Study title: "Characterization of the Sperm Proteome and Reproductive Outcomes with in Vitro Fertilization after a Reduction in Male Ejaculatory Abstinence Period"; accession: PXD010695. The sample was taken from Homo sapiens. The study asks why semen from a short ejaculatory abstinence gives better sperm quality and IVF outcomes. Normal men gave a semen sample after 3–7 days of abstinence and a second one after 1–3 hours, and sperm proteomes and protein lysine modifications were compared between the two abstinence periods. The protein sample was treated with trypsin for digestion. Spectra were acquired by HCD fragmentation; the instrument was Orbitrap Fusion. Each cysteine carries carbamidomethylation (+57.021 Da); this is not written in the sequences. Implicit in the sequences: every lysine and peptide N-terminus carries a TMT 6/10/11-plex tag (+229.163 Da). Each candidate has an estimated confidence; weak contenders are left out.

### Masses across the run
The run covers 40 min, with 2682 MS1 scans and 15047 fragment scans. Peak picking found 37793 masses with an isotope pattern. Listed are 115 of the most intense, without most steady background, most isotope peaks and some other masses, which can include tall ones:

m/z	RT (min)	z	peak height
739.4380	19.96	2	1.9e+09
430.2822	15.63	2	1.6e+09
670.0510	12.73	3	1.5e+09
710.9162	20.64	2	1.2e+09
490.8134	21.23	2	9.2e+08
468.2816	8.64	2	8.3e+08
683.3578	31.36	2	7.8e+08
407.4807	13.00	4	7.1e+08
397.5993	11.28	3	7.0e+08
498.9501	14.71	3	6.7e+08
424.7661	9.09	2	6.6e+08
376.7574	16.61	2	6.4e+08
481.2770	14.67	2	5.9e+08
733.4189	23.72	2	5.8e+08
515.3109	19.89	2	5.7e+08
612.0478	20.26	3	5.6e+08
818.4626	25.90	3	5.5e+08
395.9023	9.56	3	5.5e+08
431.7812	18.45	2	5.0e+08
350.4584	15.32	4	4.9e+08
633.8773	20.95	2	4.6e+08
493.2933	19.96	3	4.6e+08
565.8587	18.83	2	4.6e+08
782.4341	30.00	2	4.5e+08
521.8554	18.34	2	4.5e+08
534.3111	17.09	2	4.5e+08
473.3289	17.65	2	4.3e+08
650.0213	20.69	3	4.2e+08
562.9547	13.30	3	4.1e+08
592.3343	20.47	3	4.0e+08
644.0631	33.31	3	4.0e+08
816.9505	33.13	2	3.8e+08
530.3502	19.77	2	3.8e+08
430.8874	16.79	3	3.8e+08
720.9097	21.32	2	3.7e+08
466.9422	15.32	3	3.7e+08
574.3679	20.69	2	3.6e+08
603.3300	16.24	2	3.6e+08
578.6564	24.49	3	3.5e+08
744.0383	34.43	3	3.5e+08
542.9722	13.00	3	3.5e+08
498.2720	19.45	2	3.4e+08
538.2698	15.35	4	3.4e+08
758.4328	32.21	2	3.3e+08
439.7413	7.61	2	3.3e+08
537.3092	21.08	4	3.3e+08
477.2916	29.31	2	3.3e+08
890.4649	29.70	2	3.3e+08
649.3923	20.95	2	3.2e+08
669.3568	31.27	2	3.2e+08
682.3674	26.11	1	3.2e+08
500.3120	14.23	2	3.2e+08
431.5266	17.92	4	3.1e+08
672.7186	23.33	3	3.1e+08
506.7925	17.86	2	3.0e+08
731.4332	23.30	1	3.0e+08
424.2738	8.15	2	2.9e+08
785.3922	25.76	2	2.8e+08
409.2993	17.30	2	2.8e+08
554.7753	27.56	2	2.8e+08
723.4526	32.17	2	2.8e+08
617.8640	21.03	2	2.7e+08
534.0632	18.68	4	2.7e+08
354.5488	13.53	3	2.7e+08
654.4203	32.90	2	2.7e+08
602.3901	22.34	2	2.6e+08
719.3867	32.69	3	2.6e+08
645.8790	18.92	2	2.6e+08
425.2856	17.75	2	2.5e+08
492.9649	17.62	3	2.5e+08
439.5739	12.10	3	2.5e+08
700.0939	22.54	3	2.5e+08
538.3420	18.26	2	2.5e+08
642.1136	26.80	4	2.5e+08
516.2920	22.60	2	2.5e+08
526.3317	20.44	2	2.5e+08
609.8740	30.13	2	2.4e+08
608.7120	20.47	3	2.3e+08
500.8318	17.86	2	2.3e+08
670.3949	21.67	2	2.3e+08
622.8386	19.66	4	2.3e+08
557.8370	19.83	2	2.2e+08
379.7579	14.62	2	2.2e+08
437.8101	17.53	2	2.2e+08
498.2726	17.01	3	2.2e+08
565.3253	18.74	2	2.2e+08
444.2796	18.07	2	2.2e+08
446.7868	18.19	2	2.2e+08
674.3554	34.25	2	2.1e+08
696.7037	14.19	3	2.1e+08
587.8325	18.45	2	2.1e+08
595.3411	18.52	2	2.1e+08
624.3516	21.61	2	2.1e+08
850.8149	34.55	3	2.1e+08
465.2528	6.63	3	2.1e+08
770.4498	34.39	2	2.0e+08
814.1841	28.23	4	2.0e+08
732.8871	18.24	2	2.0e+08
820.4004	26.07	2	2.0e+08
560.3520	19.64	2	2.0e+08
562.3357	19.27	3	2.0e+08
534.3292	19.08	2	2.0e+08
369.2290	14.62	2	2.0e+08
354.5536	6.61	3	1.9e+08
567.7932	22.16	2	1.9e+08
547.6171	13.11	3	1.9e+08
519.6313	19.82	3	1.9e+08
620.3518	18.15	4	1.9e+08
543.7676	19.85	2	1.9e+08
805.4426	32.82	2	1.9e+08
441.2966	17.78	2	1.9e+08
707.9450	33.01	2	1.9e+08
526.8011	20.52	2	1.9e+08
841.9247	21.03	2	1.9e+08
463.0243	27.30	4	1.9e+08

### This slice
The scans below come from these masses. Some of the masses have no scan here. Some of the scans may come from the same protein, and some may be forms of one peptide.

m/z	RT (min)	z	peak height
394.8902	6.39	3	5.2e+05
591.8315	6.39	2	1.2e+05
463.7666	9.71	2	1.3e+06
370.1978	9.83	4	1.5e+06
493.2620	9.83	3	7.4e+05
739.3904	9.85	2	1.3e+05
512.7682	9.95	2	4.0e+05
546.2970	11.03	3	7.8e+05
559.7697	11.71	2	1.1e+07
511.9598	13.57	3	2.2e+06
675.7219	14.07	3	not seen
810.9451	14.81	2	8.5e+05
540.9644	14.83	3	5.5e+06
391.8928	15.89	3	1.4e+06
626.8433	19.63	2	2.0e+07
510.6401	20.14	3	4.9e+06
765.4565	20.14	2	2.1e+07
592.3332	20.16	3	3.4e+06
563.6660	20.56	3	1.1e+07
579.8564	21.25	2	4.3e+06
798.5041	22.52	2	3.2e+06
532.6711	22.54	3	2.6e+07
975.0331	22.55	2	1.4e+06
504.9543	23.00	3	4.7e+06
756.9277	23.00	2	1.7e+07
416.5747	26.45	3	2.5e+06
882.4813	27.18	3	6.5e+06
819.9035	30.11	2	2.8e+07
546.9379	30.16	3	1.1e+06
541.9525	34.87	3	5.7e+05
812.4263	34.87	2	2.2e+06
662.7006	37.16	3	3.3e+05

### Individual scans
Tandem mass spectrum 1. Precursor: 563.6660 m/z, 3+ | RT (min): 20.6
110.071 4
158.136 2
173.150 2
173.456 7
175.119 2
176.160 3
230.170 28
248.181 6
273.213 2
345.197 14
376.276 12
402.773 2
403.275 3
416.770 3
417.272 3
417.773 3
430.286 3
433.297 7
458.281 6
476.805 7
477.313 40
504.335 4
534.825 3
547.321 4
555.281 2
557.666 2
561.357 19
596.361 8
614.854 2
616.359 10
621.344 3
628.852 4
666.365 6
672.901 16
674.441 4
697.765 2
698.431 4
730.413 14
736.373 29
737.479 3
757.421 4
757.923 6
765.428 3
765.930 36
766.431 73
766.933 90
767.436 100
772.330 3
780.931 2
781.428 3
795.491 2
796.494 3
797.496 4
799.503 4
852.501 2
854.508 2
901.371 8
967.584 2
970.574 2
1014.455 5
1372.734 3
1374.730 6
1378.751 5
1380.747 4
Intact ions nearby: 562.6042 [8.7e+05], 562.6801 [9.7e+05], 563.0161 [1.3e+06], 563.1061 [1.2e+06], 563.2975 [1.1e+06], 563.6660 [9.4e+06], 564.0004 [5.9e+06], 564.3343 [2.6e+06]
Peptide matches:
1) DIYDKYGK (99%)
Fragment annotation: 230.17 is whole tag, 345.20 is b1, 376.28 is y1, 430.29 is a2, 433.30 is y2, 458.28 is b2, 477.31 is y4^2, 534.83 is y5^2, 547.32 is b5^2, 557.67 is precursor-H2O^3, 596.36 is y3, 616.36 is y6^2, 621.34 is b3, 628.85 is b6^2, 672.90 is y7^2, 736.37 is b4

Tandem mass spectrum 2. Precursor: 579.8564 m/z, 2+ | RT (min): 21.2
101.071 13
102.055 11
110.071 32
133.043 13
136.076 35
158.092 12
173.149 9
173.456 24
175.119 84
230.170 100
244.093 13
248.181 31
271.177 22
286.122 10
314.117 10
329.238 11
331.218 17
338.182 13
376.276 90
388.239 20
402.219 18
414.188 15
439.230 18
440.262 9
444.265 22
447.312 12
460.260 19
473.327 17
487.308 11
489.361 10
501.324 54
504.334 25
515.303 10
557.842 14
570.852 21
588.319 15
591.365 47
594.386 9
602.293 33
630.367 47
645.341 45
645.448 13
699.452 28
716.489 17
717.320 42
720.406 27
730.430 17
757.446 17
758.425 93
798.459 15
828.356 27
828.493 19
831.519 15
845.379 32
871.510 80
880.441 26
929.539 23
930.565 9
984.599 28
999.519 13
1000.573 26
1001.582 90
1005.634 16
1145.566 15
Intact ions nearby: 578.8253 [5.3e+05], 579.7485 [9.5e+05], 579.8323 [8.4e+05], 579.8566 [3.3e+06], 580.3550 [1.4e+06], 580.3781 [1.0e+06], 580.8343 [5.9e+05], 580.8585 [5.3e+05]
Peptide matches:
1) TEQGLLLR (99%)
Fragment annotation: 101.07 is imm. Q, 102.06 is imm. E, 158.09 is y1-NH3, 175.12 is y1, 230.17 is whole tag, 271.18 is y2-NH3, 331.22 is b1, 460.26 is b2, 570.85 is precursor-H2O^2, 588.32 is b3, 645.34 is b4, 699.45 is y6, 730.43 is a5, 758.43 is b5, 828.49 is y7, 871.51 is b6, 984.60 is b7

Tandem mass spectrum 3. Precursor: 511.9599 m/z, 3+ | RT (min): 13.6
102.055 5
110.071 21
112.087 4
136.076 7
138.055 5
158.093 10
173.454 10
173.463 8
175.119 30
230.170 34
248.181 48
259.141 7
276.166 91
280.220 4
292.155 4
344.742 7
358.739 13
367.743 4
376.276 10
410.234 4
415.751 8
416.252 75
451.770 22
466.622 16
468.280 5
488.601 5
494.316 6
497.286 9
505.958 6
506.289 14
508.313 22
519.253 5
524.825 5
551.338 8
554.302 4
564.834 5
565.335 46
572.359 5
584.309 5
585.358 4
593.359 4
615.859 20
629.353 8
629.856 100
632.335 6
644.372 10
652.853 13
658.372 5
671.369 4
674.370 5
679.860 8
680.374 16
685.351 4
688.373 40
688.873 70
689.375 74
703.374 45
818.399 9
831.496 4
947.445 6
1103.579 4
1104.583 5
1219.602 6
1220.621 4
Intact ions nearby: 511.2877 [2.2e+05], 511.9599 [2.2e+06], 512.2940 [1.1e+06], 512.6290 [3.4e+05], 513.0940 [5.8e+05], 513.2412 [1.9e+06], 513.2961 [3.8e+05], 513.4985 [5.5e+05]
Peptide matches:
1) KEDALNETR (99%)
Fragment annotation: 102.06 is imm. E, 112.09 is imm. R-NH3, 158.09 is y1-NH3, 175.12 is y1, 230.17 is whole tag, 259.14 is y2-NH3, 276.17 is y2, 358.74 is b2^2, 416.25 is b3^2, 451.77 is b4^2, 505.96 is precursor-H2O^3, 506.29 is precursor-NH3^3, 508.31 is b5^2, 519.25 is y4, 565.34 is b6^2, 629.86 is b7^2, 632.34 is y5, 671.37 is b8-H2O^2, 680.37 is b8^2, 703.37 is y6, 818.40 is y7, 831.50 is b3, 947.45 is y8

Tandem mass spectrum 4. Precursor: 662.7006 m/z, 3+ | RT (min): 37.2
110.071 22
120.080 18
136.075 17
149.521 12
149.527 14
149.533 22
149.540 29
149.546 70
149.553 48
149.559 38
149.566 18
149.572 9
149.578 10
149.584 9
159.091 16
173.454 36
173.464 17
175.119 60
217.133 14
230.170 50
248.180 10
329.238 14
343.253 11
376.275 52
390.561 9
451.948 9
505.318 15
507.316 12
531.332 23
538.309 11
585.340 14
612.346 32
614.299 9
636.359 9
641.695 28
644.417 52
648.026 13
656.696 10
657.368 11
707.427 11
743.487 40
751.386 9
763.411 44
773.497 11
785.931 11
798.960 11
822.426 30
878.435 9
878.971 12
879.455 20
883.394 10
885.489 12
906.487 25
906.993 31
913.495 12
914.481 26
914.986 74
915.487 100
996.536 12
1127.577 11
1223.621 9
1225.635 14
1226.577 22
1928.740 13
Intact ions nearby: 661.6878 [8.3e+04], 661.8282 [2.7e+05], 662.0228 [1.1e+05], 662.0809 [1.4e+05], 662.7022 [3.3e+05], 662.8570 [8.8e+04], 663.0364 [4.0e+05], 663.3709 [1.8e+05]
Peptide matches:
1) LTSLVPFVDAFQLER with a sodium ion in place of a proton (+21.982 Da); the site is not settled (40%)
Fragment annotation: 120.08 is imm. F, 175.12 is y1, 230.17 is whole tag, 343.25 is b1, 531.33 is b3, 644.42 is b4, 656.70 is precursor-H2O^3, 743.49 is b5, 763.41 is y6, 822.43 is y14^2, 883.39 is y7-NH3, 1226.58 is y10-NH3

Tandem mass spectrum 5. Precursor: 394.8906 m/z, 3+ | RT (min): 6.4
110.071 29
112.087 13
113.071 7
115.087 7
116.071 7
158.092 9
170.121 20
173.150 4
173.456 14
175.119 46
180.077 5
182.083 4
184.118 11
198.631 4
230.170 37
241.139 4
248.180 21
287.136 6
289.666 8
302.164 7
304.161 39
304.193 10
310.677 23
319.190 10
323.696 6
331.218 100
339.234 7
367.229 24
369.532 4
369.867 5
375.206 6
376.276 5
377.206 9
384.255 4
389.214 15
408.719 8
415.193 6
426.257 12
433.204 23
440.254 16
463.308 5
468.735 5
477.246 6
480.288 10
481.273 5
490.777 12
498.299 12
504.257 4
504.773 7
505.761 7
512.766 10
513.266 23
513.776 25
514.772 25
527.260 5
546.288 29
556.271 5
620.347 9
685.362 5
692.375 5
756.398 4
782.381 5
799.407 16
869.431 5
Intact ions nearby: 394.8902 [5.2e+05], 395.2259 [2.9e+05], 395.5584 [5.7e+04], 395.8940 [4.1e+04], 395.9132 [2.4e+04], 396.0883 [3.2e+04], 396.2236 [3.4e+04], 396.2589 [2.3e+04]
Peptide matches:
1) HNRLEER (99%)
Fragment annotation: 110.07 is imm. H, 112.09 is imm. R-NH3, 158.09 is y1-NH3, 175.12 is y1, 184.12 is b1^2, 230.17 is whole tag, 241.14 is b2^2, 287.14 is y2-NH3, 304.16 is y2, 310.68 is b3-NH3^2, 319.19 is b3^2, 339.23 is a1, 367.23 is b1, 389.21 is precursor-NH3^3, 408.72 is y6^2, 415.19 is y3-H2O, 433.20 is y3, 440.25 is b5^2, 481.27 is b2, 504.77 is b6^2, 546.29 is y4, 620.35 is b3-NH3, 685.36 is y5-NH3, 799.41 is y6-NH3

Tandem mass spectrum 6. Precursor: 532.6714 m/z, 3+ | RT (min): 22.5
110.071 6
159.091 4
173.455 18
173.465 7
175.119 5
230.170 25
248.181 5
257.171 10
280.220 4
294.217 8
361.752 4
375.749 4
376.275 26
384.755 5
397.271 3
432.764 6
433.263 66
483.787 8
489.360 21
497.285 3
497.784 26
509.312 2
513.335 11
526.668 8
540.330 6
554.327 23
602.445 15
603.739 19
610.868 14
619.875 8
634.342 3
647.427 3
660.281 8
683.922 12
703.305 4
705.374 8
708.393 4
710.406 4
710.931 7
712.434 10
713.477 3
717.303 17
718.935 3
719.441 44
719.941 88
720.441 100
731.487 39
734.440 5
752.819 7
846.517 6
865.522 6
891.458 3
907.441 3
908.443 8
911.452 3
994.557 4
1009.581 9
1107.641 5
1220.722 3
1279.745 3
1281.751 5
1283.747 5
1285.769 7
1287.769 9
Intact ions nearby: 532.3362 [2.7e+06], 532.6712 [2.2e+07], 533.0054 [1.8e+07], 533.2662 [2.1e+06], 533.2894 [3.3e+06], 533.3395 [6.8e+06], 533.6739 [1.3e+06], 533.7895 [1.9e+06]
Peptide matches:
1) KYN[Deamidated]ELLK (99%)
Fragment annotation: 230.17 is whole tag, 294.22 is b1^2, 375.75 is b2^2, 376.28 is y1, 433.26 is b3^2, 489.36 is y2, 497.78 is b4^2, 526.67 is precursor-H2O^3, 554.33 is b5^2, 602.45 is y3, 610.87 is b6^2, 713.48 is y4-H2O, 731.49 is y4, 846.52 is y5, 865.52 is b3, 994.56 is b4, 1009.58 is y6, 1107.64 is b5, 1220.72 is b6

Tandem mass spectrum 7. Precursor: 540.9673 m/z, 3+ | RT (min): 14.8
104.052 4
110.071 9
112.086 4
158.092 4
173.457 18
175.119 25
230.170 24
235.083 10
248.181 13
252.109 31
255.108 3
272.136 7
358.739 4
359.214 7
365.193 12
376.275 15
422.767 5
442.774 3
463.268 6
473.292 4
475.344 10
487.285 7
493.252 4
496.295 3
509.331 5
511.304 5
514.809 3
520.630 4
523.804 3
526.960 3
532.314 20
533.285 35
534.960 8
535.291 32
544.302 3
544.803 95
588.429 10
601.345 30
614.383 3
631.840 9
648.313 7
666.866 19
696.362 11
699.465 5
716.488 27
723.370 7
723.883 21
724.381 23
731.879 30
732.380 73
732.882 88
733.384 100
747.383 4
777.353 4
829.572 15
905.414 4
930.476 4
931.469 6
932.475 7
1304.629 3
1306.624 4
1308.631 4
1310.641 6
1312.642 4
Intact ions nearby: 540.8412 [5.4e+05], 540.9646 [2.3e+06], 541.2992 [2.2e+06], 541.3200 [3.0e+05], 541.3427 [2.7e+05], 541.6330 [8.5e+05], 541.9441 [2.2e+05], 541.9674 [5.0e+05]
Peptide matches:
1) EKQEDIMNR (90%)
Fragment annotation: 104.05 is imm. M, 112.09 is imm. R-NH3, 158.09 is y1-NH3, 175.12 is y1, 230.17 is whole tag, 272.14 is y2-NH3, 358.74 is b2^2, 359.21 is b1, 422.77 is b3^2, 487.29 is b4^2, 533.29 is y4, 534.96 is precursor-H2O^3, 535.29 is precursor-NH3^3, 544.80 is b5^2, 601.35 is b6^2, 631.84 is y8^2, 648.31 is y5, 666.87 is b7^2, 723.88 is b8^2, 724.38 is b8^2 iso1, 777.35 is y6, 905.41 is y7

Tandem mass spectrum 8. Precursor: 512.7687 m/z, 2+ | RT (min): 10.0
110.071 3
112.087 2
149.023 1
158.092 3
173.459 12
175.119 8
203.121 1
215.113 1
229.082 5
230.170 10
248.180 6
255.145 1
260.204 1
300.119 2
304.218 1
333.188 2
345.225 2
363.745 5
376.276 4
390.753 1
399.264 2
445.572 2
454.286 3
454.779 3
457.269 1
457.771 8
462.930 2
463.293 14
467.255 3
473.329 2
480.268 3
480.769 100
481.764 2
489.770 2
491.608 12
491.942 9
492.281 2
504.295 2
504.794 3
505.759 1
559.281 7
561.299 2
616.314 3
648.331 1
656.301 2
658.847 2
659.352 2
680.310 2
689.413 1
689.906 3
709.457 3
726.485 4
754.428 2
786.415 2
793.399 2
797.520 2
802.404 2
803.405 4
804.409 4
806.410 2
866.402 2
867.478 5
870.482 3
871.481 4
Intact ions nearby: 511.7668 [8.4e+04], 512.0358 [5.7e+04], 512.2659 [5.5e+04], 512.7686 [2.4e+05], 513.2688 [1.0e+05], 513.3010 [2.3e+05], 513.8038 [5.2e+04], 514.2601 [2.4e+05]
Peptide matches:
1) M[Oxidation]SSEIGR (90%)
Fragment annotation: 112.09 is imm. R-NH3, 158.09 is y1-NH3, 175.12 is y1, 215.11 is y2-NH3, 230.17 is whole tag, 345.23 is y3, 480.77 is precursor-CH4SO^2, 561.30 is y5, 616.31 is b4-CH4SO, 648.33 is y6, 680.31 is b4, 786.42 is b6-CH4SO, 793.40 is b5

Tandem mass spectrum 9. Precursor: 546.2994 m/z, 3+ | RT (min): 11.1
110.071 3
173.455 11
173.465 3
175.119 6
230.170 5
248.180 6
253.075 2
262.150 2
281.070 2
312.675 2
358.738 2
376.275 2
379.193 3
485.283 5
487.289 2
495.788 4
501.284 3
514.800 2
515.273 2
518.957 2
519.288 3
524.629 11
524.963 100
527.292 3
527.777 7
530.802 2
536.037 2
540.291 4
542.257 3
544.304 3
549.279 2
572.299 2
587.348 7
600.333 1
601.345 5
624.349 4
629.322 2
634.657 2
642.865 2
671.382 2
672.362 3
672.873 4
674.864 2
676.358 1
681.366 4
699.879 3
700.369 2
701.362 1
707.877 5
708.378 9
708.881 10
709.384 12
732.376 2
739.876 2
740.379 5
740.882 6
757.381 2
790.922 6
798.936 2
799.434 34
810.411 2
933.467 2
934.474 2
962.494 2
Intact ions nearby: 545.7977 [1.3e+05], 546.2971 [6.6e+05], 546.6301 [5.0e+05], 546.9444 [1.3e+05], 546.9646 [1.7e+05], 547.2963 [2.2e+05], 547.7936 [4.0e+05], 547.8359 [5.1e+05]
Relative to scan 7, the neutral mass is about 16.00 Da heavier. Recurring here: that scan's b2^2, b4^2, b6^2 and y1. Shifted by that mass, divided by the ion's charge: scan 7's b7^2 to 674.86, y4 to 549.28.
Peptide matches:
1) EKQEDIM[Oxidation]NR (90%)
Fragment annotation: 175.12 is y1, 230.17 is whole tag, 358.74 is b2^2, 485.28 is y4-CH4SO, 487.29 is b4^2, 524.96 is precursor-CH4SO^3, 540.29 is precursor-H2O^3, 549.28 is y4, 601.35 is b6^2, 674.86 is b7^2

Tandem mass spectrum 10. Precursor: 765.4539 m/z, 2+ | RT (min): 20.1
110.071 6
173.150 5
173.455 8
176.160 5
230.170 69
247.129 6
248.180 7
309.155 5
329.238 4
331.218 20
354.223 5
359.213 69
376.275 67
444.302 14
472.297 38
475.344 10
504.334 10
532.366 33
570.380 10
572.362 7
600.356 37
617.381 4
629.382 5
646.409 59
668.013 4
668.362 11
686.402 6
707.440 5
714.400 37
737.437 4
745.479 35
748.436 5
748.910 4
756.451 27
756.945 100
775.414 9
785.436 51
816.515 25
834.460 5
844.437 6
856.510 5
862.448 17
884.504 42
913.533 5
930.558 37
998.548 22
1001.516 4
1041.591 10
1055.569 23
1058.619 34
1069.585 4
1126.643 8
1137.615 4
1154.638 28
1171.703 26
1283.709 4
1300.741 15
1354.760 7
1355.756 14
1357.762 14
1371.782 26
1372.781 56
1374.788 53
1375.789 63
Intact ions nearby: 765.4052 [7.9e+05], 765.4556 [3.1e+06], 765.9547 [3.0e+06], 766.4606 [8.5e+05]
Peptide matches:
1) EIQNAVNGVK (99%)
Fragment annotation: 230.17 is whole tag, 331.22 is a1, 359.21 is b1, 376.28 is y1, 444.30 is a2, 472.30 is b2, 475.34 is y2, 532.37 is y3, 572.36 is a3, 600.36 is b3, 629.38 is y4-NH3, 646.41 is y4, 686.40 is a4, 714.40 is b4, 745.48 is y5, 756.45 is precursor-H2O^2, 756.95 is precursor-NH3^2, 785.44 is b5, 816.52 is y6, 856.51 is a6, 884.50 is b6, 913.53 is y7-NH3, 930.56 is y7, 998.55 is b7, 1041.59 is y8-NH3, 1055.57 is b8, 1058.62 is y8, 1126.64 is a9, 1137.62 is b9-NH3, 1154.64 is b9, 1171.70 is y9

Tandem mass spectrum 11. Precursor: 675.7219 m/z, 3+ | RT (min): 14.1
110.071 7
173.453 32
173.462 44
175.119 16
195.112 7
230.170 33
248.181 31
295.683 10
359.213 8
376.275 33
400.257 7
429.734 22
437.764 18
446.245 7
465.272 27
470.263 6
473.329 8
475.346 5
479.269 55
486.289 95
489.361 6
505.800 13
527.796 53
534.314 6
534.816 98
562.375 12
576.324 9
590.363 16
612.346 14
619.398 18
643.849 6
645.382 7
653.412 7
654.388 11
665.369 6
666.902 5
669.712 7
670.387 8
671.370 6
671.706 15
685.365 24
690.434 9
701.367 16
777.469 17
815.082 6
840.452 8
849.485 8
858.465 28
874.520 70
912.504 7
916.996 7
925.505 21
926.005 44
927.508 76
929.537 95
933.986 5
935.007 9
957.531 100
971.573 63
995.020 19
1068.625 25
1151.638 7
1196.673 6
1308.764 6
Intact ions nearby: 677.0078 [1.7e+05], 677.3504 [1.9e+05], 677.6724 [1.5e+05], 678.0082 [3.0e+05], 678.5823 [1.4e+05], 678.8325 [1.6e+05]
Peptide matches:
1) RNPSSSVPPPSAGSVK (99%)
Fragment annotation: 195.11 is internal PP, 230.17 is whole tag, 376.28 is y1, 429.73 is b6^2, 437.76 is y7^2, 470.26 is b7-H2O^2, 475.35 is y2, 479.27 is b7^2, 486.29 is y8^2, 527.80 is b8^2, 534.82 is y9^2, 562.38 is y3, 576.32 is b9^2, 619.40 is y4, 669.71 is precursor-H2O^3, 690.43 is y5, 777.47 is y6, 840.45 is b6-H2O, 858.47 is b6, 874.52 is y7, 929.54 is a7, 957.53 is b7, 971.57 is y8, 1068.63 is y9, 1151.64 is b9

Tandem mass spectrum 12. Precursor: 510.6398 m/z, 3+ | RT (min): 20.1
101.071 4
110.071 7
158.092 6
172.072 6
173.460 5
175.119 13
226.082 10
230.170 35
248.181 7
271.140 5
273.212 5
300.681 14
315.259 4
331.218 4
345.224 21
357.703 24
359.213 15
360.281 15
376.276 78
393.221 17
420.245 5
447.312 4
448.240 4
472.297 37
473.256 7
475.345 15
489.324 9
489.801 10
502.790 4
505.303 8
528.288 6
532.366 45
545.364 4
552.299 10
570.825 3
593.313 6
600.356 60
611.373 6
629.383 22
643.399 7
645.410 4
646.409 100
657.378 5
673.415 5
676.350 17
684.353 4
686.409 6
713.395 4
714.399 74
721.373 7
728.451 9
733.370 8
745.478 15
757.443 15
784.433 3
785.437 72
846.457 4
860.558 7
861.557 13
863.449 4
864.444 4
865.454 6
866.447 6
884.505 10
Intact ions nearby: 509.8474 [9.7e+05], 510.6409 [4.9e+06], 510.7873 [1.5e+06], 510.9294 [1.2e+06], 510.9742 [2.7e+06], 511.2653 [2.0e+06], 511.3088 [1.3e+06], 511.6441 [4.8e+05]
The same neutral mass as scan 10, at another charge and at about the same time. The peaks in common include scan 10's b4, b5, b6, y1, y2, y3, y4 and y5.
Peptide matches:
1) EIQNAVNGVK (99%)
Fragment annotation: 101.07 is imm. Q, 172.07 is internal NG, 230.17 is whole tag, 271.14 is internal VNG, 331.22 is a1, 359.21 is b1, 376.28 is y1, 472.30 is b2, 475.35 is y2, 532.37 is y3, 600.36 is b3, 629.38 is y4-NH3, 646.41 is y4, 686.41 is a4, 714.40 is b4, 728.45 is y5-NH3, 745.48 is y5, 757.44 is a5, 785.44 is b5, 884.51 is b6

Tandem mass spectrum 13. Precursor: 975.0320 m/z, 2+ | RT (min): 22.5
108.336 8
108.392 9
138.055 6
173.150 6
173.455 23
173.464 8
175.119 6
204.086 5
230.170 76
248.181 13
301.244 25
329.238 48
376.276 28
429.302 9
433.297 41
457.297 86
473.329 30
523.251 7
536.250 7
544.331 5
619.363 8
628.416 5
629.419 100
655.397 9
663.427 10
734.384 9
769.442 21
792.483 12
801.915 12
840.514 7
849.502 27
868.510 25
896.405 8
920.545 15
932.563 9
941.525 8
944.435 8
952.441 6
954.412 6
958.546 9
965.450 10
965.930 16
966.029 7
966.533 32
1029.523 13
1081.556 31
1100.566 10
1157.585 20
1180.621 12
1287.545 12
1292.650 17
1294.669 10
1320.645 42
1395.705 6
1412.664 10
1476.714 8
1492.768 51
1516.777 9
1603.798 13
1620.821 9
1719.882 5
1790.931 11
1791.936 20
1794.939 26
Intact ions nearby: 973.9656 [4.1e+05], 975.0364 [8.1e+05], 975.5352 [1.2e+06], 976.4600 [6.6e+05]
Peptide matches: none found

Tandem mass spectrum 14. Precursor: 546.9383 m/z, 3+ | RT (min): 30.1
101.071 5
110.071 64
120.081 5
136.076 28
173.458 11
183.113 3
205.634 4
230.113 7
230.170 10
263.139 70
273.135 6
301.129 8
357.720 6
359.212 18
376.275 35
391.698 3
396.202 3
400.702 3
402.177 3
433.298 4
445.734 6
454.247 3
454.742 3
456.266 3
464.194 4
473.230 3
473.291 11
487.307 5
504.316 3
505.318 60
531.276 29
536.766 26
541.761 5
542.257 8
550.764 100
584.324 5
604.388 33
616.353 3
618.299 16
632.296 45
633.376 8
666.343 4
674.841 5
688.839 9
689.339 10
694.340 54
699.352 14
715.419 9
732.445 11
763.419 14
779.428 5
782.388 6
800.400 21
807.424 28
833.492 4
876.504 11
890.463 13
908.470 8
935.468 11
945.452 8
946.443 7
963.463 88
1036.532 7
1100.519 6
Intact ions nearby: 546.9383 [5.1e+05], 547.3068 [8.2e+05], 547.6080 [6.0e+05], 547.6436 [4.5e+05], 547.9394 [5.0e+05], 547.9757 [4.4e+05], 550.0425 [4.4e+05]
Peptide matches:
1) EPQDTYHYLPF (99%)
Fragment annotation: 101.07 is imm. Q, 110.07 is imm. H, 120.08 is imm. F, 136.08 is imm. Y, 230.17 is whole tag, 263.14 is y2, 273.14 is internal YH-CO, 301.13 is internal YH, 359.21 is b1, 402.18 is internal TYH, 456.27 is b2, 464.19 is internal YHY, 541.76 is b7-H2O^2, 542.26 is b7-NH3^2, 550.76 is b7^2, 584.32 is b3, 632.30 is b8^2, 688.84 is b9^2, 689.34 is b9^2 iso1, 699.35 is b4, 782.39 is b5-H2O, 800.40 is b5, 935.47 is a6, 945.45 is b6-H2O, 946.44 is b6-NH3, 963.46 is b6, 1100.52 is b7

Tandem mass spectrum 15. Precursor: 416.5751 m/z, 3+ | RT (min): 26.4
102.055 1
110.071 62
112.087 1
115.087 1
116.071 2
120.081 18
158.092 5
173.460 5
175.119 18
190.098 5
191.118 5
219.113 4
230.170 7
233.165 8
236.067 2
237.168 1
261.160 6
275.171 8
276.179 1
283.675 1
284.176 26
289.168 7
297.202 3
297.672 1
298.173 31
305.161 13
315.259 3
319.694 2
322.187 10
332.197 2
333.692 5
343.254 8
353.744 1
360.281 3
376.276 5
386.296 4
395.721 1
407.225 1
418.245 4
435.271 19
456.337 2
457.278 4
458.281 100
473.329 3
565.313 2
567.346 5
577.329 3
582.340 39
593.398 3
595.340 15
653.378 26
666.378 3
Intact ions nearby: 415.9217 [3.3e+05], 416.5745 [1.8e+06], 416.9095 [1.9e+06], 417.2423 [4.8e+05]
Peptide matches:
1) LDHAFLFR (99%)
Fragment annotation: 110.07 is imm. H, 112.09 is imm. R-NH3, 120.08 is imm. F, 158.09 is y1-NH3, 175.12 is y1, 191.12 is internal AF-CO, 219.11 is internal AF, 230.17 is whole tag, 233.17 is internal FL-CO, 261.16 is internal FL, 289.17 is b3-H2O^2, 298.17 is b3^2, 305.16 is y2-NH3, 315.26 is a1, 322.19 is y2, 332.20 is internal AFL, 333.69 is b4^2, 343.25 is b1, 395.72 is y6^2, 407.23 is b5^2, 418.25 is y3-NH3, 435.27 is y3, 458.28 is b2, 565.31 is y4-NH3, 567.35 is a3, 577.33 is b3-H2O, 582.34 is y4, 595.34 is b3, 653.38 is y5, 666.38 is b4

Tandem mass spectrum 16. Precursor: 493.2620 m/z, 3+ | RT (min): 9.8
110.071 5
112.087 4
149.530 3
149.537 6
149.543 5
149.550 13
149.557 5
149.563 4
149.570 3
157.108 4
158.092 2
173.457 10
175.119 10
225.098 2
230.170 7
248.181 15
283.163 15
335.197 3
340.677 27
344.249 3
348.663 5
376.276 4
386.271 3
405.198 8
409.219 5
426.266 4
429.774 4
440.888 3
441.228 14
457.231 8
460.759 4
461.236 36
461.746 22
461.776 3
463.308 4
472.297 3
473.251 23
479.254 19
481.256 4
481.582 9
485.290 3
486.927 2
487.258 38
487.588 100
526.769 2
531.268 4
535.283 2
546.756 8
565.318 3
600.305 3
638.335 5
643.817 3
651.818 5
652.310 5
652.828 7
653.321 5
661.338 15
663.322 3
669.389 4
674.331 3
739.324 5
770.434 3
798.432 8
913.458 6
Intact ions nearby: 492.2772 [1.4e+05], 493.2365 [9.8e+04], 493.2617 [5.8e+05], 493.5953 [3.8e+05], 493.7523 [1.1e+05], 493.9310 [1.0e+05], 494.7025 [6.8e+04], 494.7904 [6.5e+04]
Peptide matches:
1) RGPEEDRFSR (99%)
Fragment annotation: 112.09 is imm. R-NH3, 157.11 is y1-H2O, 158.09 is y1-NH3, 175.12 is y1, 230.17 is whole tag, 283.16 is y4^2, 335.20 is b4^2, 340.68 is y5^2, 386.27 is b1, 405.20 is y6^2, 409.22 is y3, 426.27 is b2-NH3, 457.23 is b6^2, 487.26 is precursor-H2O^3, 487.59 is precursor-NH3^3, 526.77 is b7-NH3^2, 535.28 is b7^2, 546.76 is y9^2, 565.32 is y4, 600.31 is b8-NH3^2, 643.82 is b9-NH3^2, 663.32 is y5-NH3, 669.39 is b4, 770.43 is a5, 798.43 is b5, 913.46 is b6

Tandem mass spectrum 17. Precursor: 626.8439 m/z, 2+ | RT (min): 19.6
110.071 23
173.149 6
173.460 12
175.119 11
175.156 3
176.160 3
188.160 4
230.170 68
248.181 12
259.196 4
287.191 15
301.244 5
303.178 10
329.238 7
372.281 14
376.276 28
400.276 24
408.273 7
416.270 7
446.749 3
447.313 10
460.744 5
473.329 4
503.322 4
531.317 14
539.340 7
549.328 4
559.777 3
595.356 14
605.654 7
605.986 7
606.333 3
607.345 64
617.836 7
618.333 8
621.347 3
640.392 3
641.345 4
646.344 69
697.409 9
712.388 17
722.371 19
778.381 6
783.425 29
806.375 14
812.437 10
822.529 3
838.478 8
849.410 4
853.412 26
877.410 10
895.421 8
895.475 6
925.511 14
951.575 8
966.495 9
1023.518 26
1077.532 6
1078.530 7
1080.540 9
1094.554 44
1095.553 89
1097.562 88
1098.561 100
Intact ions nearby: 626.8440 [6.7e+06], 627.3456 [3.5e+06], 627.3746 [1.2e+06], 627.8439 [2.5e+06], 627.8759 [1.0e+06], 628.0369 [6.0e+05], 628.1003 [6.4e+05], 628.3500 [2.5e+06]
Peptide matches:
1) GLMDCAK (99%)
Fragment annotation: 230.17 is whole tag, 259.20 is a1, 287.19 is b1, 372.28 is a2, 376.28 is y1, 400.28 is b2, 447.31 is y2, 503.32 is a3, 531.32 is b3, 607.35 is y3, 617.84 is precursor-H2O^2, 618.33 is precursor-NH3^2, 646.34 is b4, 722.37 is y4, 778.38 is a5, 806.38 is b5, 849.41 is a6, 853.41 is y5, 877.41 is b6, 966.50 is y6

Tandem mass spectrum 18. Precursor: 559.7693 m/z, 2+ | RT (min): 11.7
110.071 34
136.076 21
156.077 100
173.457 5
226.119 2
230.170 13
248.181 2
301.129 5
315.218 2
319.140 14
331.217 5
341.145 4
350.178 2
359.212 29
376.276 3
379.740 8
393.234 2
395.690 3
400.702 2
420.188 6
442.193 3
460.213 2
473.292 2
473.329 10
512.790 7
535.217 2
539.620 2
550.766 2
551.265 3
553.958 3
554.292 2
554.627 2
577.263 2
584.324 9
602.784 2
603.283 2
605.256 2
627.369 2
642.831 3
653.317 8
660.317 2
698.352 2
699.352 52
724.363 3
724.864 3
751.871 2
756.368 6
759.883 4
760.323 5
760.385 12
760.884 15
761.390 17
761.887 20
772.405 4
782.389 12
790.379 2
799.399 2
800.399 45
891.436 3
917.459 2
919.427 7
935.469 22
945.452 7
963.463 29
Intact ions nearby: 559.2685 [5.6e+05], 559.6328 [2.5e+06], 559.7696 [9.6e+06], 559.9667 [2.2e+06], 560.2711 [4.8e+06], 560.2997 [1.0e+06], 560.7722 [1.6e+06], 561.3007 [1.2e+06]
Compared with scan 14, this peptide measures about 520.27 Da lighter. Recurring here: scan 14's b1, b3, b4, b5 and b6.
Peptide matches:
1) EPQDTYH (95%)
Fragment annotation: 110.07 is imm. H, 136.08 is imm. Y, 156.08 is y1, 226.12 is internal PQ, 230.17 is whole tag, 301.13 is y2-H2O, 319.14 is y2, 331.22 is a1, 341.15 is internal PQD, 359.21 is b1, 420.19 is y3, 442.19 is internal PQDT, 535.22 is y4, 550.77 is precursor-H2O^2, 551.27 is precursor-H2O^2 iso1, 584.32 is b3, 605.26 is internal PQDTY, 699.35 is b4, 760.32 is y6, 772.41 is a5, 782.39 is b5-H2O, 800.40 is b5, 935.47 is a6, 945.45 is b6-H2O, 963.46 is b6

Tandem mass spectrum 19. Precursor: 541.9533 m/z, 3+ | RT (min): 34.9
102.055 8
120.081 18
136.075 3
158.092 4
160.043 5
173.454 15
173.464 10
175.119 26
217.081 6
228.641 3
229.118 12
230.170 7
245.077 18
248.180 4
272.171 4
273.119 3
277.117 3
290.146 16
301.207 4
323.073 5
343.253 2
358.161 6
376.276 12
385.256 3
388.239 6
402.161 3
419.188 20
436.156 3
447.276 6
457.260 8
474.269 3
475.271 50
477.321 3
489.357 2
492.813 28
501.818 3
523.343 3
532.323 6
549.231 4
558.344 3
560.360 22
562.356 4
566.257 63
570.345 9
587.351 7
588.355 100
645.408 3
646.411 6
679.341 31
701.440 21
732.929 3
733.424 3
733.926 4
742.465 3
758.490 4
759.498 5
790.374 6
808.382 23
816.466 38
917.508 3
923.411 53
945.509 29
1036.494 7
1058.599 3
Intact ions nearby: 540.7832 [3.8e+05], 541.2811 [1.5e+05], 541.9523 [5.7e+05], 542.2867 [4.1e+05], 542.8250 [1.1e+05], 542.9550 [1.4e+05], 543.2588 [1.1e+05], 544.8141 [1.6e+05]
Peptide matches:
1) ASSIIDELFQ[Deamidated]DR (99%)
Fragment annotation: 102.06 is imm. E, 120.08 is imm. F, 158.09 is y1-NH3, 175.12 is y1, 217.08 is internal DE-CO, 229.12 is internal ID, 230.17 is whole tag, 245.08 is internal DE, 273.12 is y2-NH3, 277.12 is internal FQ[Deamidated], 290.15 is y2, 301.21 is b1, 358.16 is internal IDE, 388.24 is b2, 402.16 is y3-NH3, 419.19 is y3, 447.28 is a3, 457.26 is b3-H2O, 475.27 is b3, 549.23 is y4-NH3, 560.36 is a4, 566.26 is y4, 570.35 is b4-H2O, 588.36 is b4, 679.34 is y5, 701.44 is b5, 790.37 is y6-H2O, 808.38 is y6, 816.47 is b6, 917.51 is a7, 923.41 is y7, 945.51 is b7, 1036.49 is y8, 1058.60 is b8

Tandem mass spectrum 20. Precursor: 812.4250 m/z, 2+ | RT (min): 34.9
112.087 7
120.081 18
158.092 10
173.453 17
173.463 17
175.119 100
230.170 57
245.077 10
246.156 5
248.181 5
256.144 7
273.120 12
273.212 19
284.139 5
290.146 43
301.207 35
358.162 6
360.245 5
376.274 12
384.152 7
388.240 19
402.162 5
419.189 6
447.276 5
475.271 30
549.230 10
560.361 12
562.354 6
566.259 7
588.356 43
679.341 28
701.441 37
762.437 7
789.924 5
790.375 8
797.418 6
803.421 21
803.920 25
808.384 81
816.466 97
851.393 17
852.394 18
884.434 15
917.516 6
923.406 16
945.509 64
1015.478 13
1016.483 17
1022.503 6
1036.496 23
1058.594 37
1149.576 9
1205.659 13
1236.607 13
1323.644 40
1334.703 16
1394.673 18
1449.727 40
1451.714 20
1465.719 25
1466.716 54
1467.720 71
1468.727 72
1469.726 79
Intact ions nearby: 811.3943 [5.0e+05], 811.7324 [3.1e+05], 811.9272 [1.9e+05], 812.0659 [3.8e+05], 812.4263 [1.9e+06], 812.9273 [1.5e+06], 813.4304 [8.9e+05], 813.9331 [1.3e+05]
Same neutral mass as scan 19, at another charge and at about the same time. Recurring here: scan 19's y1, y2, y3, y4, y5, y6, y7 and y8.
Peptide matches:
1) ASSIIDELFQ[Deamidated]DR (99%)
Fragment annotation: 112.09 is imm. R-NH3, 120.08 is imm. F, 158.09 is y1-NH3, 175.12 is y1, 230.17 is whole tag, 245.08 is internal DE, 273.12 is y2-NH3, 273.21 is a1, 290.15 is y2, 301.21 is b1, 358.16 is internal IDE, 360.25 is a2, 388.24 is b2, 402.16 is y3-NH3, 419.19 is y3, 447.28 is a3, 475.27 is b3, 549.23 is y4-NH3, 560.36 is a4, 566.26 is y4, 588.36 is b4, 679.34 is y5, 701.44 is b5, 790.38 is y6-H2O, 803.42 is precursor-H2O^2, 803.92 is precursor-H2O^2 iso1, 808.38 is y6, 816.47 is b6, 917.52 is a7, 923.41 is y7, 945.51 is b7, 1036.50 is y8, 1058.59 is b8, 1149.58 is y9, 1205.66 is b9, 1236.61 is y10, 1323.64 is y11, 1334.70 is b10, 1449.73 is b11

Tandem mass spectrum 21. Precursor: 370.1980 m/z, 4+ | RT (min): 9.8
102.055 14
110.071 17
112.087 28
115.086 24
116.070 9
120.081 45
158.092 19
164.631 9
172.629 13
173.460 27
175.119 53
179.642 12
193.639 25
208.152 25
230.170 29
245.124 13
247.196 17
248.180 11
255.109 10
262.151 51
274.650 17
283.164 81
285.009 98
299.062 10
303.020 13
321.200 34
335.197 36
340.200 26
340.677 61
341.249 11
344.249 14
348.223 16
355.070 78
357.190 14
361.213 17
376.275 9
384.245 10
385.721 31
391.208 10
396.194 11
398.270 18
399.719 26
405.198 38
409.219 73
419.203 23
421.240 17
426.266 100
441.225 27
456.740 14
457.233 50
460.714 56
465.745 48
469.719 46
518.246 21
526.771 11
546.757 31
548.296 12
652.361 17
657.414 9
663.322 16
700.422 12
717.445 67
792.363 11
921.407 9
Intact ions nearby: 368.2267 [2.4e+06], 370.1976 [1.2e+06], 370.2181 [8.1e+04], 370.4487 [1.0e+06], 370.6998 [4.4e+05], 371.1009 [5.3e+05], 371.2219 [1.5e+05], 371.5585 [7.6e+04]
The same neutral mass as scan 16, at another charge and at about the same time. The peaks in common include scan 16's b4^2, b6^2, y1, y3, y4^2, y5^2, y6^2 and y9^2.
Peptide matches:
1) RGPEEDRFSR (99%)
Fragment annotation: 102.06 is imm. E, 112.09 is imm. R-NH3, 120.08 is imm. F, 158.09 is y1-NH3, 175.12 is y1, 193.64 is b1^2, 230.17 is whole tag, 245.12 is y2-NH3, 262.15 is y2, 274.65 is y4-NH3^2, 283.16 is y4^2, 335.20 is b4^2, 340.68 is y5^2, 357.19 is b7^3, 391.21 is y3-H2O, 396.19 is y6-H2O^2, 399.72 is b5^2, 405.20 is y6^2, 409.22 is y3, 419.20 is internal DRF, 426.27 is b2-NH3, 457.23 is b6^2, 460.71 is y7-H2O^2, 469.72 is y7^2, 518.25 is y8^2, 526.77 is b7-NH3^2, 546.76 is y9^2, 548.30 is y4-NH3, 652.36 is b4-NH3, 663.32 is y5-NH3, 792.36 is y6-NH3, 921.41 is y7-NH3

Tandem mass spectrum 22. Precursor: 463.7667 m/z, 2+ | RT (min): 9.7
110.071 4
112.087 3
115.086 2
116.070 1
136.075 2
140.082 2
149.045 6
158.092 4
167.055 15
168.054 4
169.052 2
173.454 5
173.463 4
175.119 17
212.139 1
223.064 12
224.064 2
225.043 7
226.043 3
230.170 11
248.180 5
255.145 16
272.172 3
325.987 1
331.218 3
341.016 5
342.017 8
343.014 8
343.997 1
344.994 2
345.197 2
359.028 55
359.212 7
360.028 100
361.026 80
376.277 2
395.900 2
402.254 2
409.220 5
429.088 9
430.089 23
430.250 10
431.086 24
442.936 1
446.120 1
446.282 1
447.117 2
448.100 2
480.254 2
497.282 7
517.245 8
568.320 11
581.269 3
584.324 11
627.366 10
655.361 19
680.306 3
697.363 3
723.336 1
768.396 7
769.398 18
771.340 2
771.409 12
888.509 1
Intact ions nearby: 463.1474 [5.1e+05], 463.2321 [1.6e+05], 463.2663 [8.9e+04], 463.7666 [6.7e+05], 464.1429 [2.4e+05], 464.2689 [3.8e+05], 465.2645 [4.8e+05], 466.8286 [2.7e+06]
Peptide matches:
1) EAPGAPR (95%)
Fragment annotation: 112.09 is imm. R-NH3, 158.09 is y1-NH3, 175.12 is y1, 230.17 is whole tag, 255.15 is y2-NH3, 272.17 is y2, 331.22 is a1, 359.21 is b1, 402.25 is a2, 430.25 is b2, 480.25 is y5-NH3, 497.28 is y5, 568.32 is y6, 584.32 is b4, 627.37 is a5, 655.36 is b5

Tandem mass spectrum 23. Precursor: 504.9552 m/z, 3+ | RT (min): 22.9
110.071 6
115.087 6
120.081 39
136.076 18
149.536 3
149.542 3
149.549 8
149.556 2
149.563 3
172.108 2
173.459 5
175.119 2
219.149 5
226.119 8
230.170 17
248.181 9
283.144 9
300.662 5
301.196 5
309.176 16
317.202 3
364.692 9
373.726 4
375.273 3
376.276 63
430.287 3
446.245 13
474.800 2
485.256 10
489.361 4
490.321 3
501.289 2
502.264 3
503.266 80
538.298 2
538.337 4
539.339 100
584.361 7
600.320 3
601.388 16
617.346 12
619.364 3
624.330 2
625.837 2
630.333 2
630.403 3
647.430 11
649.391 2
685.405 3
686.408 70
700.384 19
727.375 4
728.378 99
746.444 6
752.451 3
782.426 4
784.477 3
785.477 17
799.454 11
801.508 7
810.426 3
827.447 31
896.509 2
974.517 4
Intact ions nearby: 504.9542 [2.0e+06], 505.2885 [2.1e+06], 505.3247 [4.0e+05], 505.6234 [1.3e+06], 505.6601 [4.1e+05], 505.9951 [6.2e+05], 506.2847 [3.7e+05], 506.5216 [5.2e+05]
Peptide matches:
1) SEGPQVFYK (99%)
Fragment annotation: 120.08 is imm. F, 136.08 is imm. Y, 226.12 is internal PQ, 230.17 is whole tag, 317.20 is b1, 376.28 is y1, 446.25 is b2, 485.26 is b3-H2O, 503.27 is b3, 539.34 is y2, 600.32 is b4, 686.41 is y3, 700.38 is a5, 728.38 is b5, 785.48 is y4, 799.45 is a6, 810.43 is b6-NH3, 827.45 is b6, 896.51 is y5-NH3, 974.52 is b7

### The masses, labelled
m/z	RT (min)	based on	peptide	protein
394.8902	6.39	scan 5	HNRLEER	EIF3A
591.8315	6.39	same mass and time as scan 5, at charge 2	HNRLEER	EIF3A
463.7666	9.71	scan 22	EAPGAPR	SEMA3F
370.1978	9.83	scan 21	RGPEEDRFSR	EIF3A
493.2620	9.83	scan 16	RGPEEDRFSR	EIF3A
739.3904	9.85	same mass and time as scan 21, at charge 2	RGPEEDRFSR	EIF3A
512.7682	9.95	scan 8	M[Oxidation]SSEIGR	YTHDC2
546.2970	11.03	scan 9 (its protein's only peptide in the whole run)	EKQEDIM[Oxidation]NR	NUP88 (rests on one peptide)
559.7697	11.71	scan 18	EPQDTYH	CLU
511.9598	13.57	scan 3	KEDALNETR	CLU
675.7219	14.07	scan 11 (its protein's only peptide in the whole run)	RNPSSSVPPPSAGSVK	LMO7 (rests on one peptide)
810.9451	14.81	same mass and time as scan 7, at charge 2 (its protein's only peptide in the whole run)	EKQEDIMNR	NUP88 (rests on one peptide)
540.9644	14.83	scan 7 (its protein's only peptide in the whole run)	EKQEDIMNR	NUP88 (rests on one peptide)
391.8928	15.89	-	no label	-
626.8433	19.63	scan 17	GLMDCAK	SLC25A19
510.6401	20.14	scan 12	EIQNAVNGVK	CLU
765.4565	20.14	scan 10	EIQNAVNGVK	CLU
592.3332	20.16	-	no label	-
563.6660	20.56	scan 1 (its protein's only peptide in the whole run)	DIYDKYGK	DNAJB6 (rests on one peptide)
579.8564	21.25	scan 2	TEQGLLLR	SEMA3F
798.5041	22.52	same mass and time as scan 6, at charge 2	KYN[Deamidated]ELLK	CLU
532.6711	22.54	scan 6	KYN[Deamidated]ELLK	CLU
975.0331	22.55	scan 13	no label	-
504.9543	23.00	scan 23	SEGPQVFYK	SLC25A19
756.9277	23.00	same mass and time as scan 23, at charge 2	SEGPQVFYK	SLC25A19
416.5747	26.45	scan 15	LDHAFLFR	CADPS2
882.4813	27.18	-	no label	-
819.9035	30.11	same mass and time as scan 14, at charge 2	EPQDTYHYLPF	CLU
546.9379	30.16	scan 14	EPQDTYHYLPF	CLU
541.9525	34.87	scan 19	ASSIIDELFQ[Deamidated]DR	CLU
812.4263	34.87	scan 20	ASSIIDELFQ[Deamidated]DR	CLU
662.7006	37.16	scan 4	LTSLVPFVDAFQLER with a sodium ion in place of a proton (+21.982 Da) (unlocalised) (only a guess)	EIF3A, if the peptide is right

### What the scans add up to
- Scans 2 and 22: 2 peptides of Semaphorin-3F (SEMA3F, Q13275). These scans cover residues 659-666 and 759-765 of its 785 residues.
- Scans 3, 6, 10, 12, 14, 18, 19 and 20: 6 peptides of Clusterin (CLU, P10909). These scans cover residues 45-54, 81-89, 183-194, 199-209 and 340-346 of its 449 residues.
- Scans 5, 16 and 21: 2 peptides of Eukaryotic translation initiation factor 3 subunit A (EIF3A, Q14152). These scans cover residues 788-794 and 970-979 of its 1382 residues. Scan 4 may belong here too.
- Scans 17 and 23: 2 peptides of Mitochondrial thiamine pyrophosphate carrier (SLC25A19, Q9HC21). These scans cover residues 168-176 and 264-270 of its 320 residues.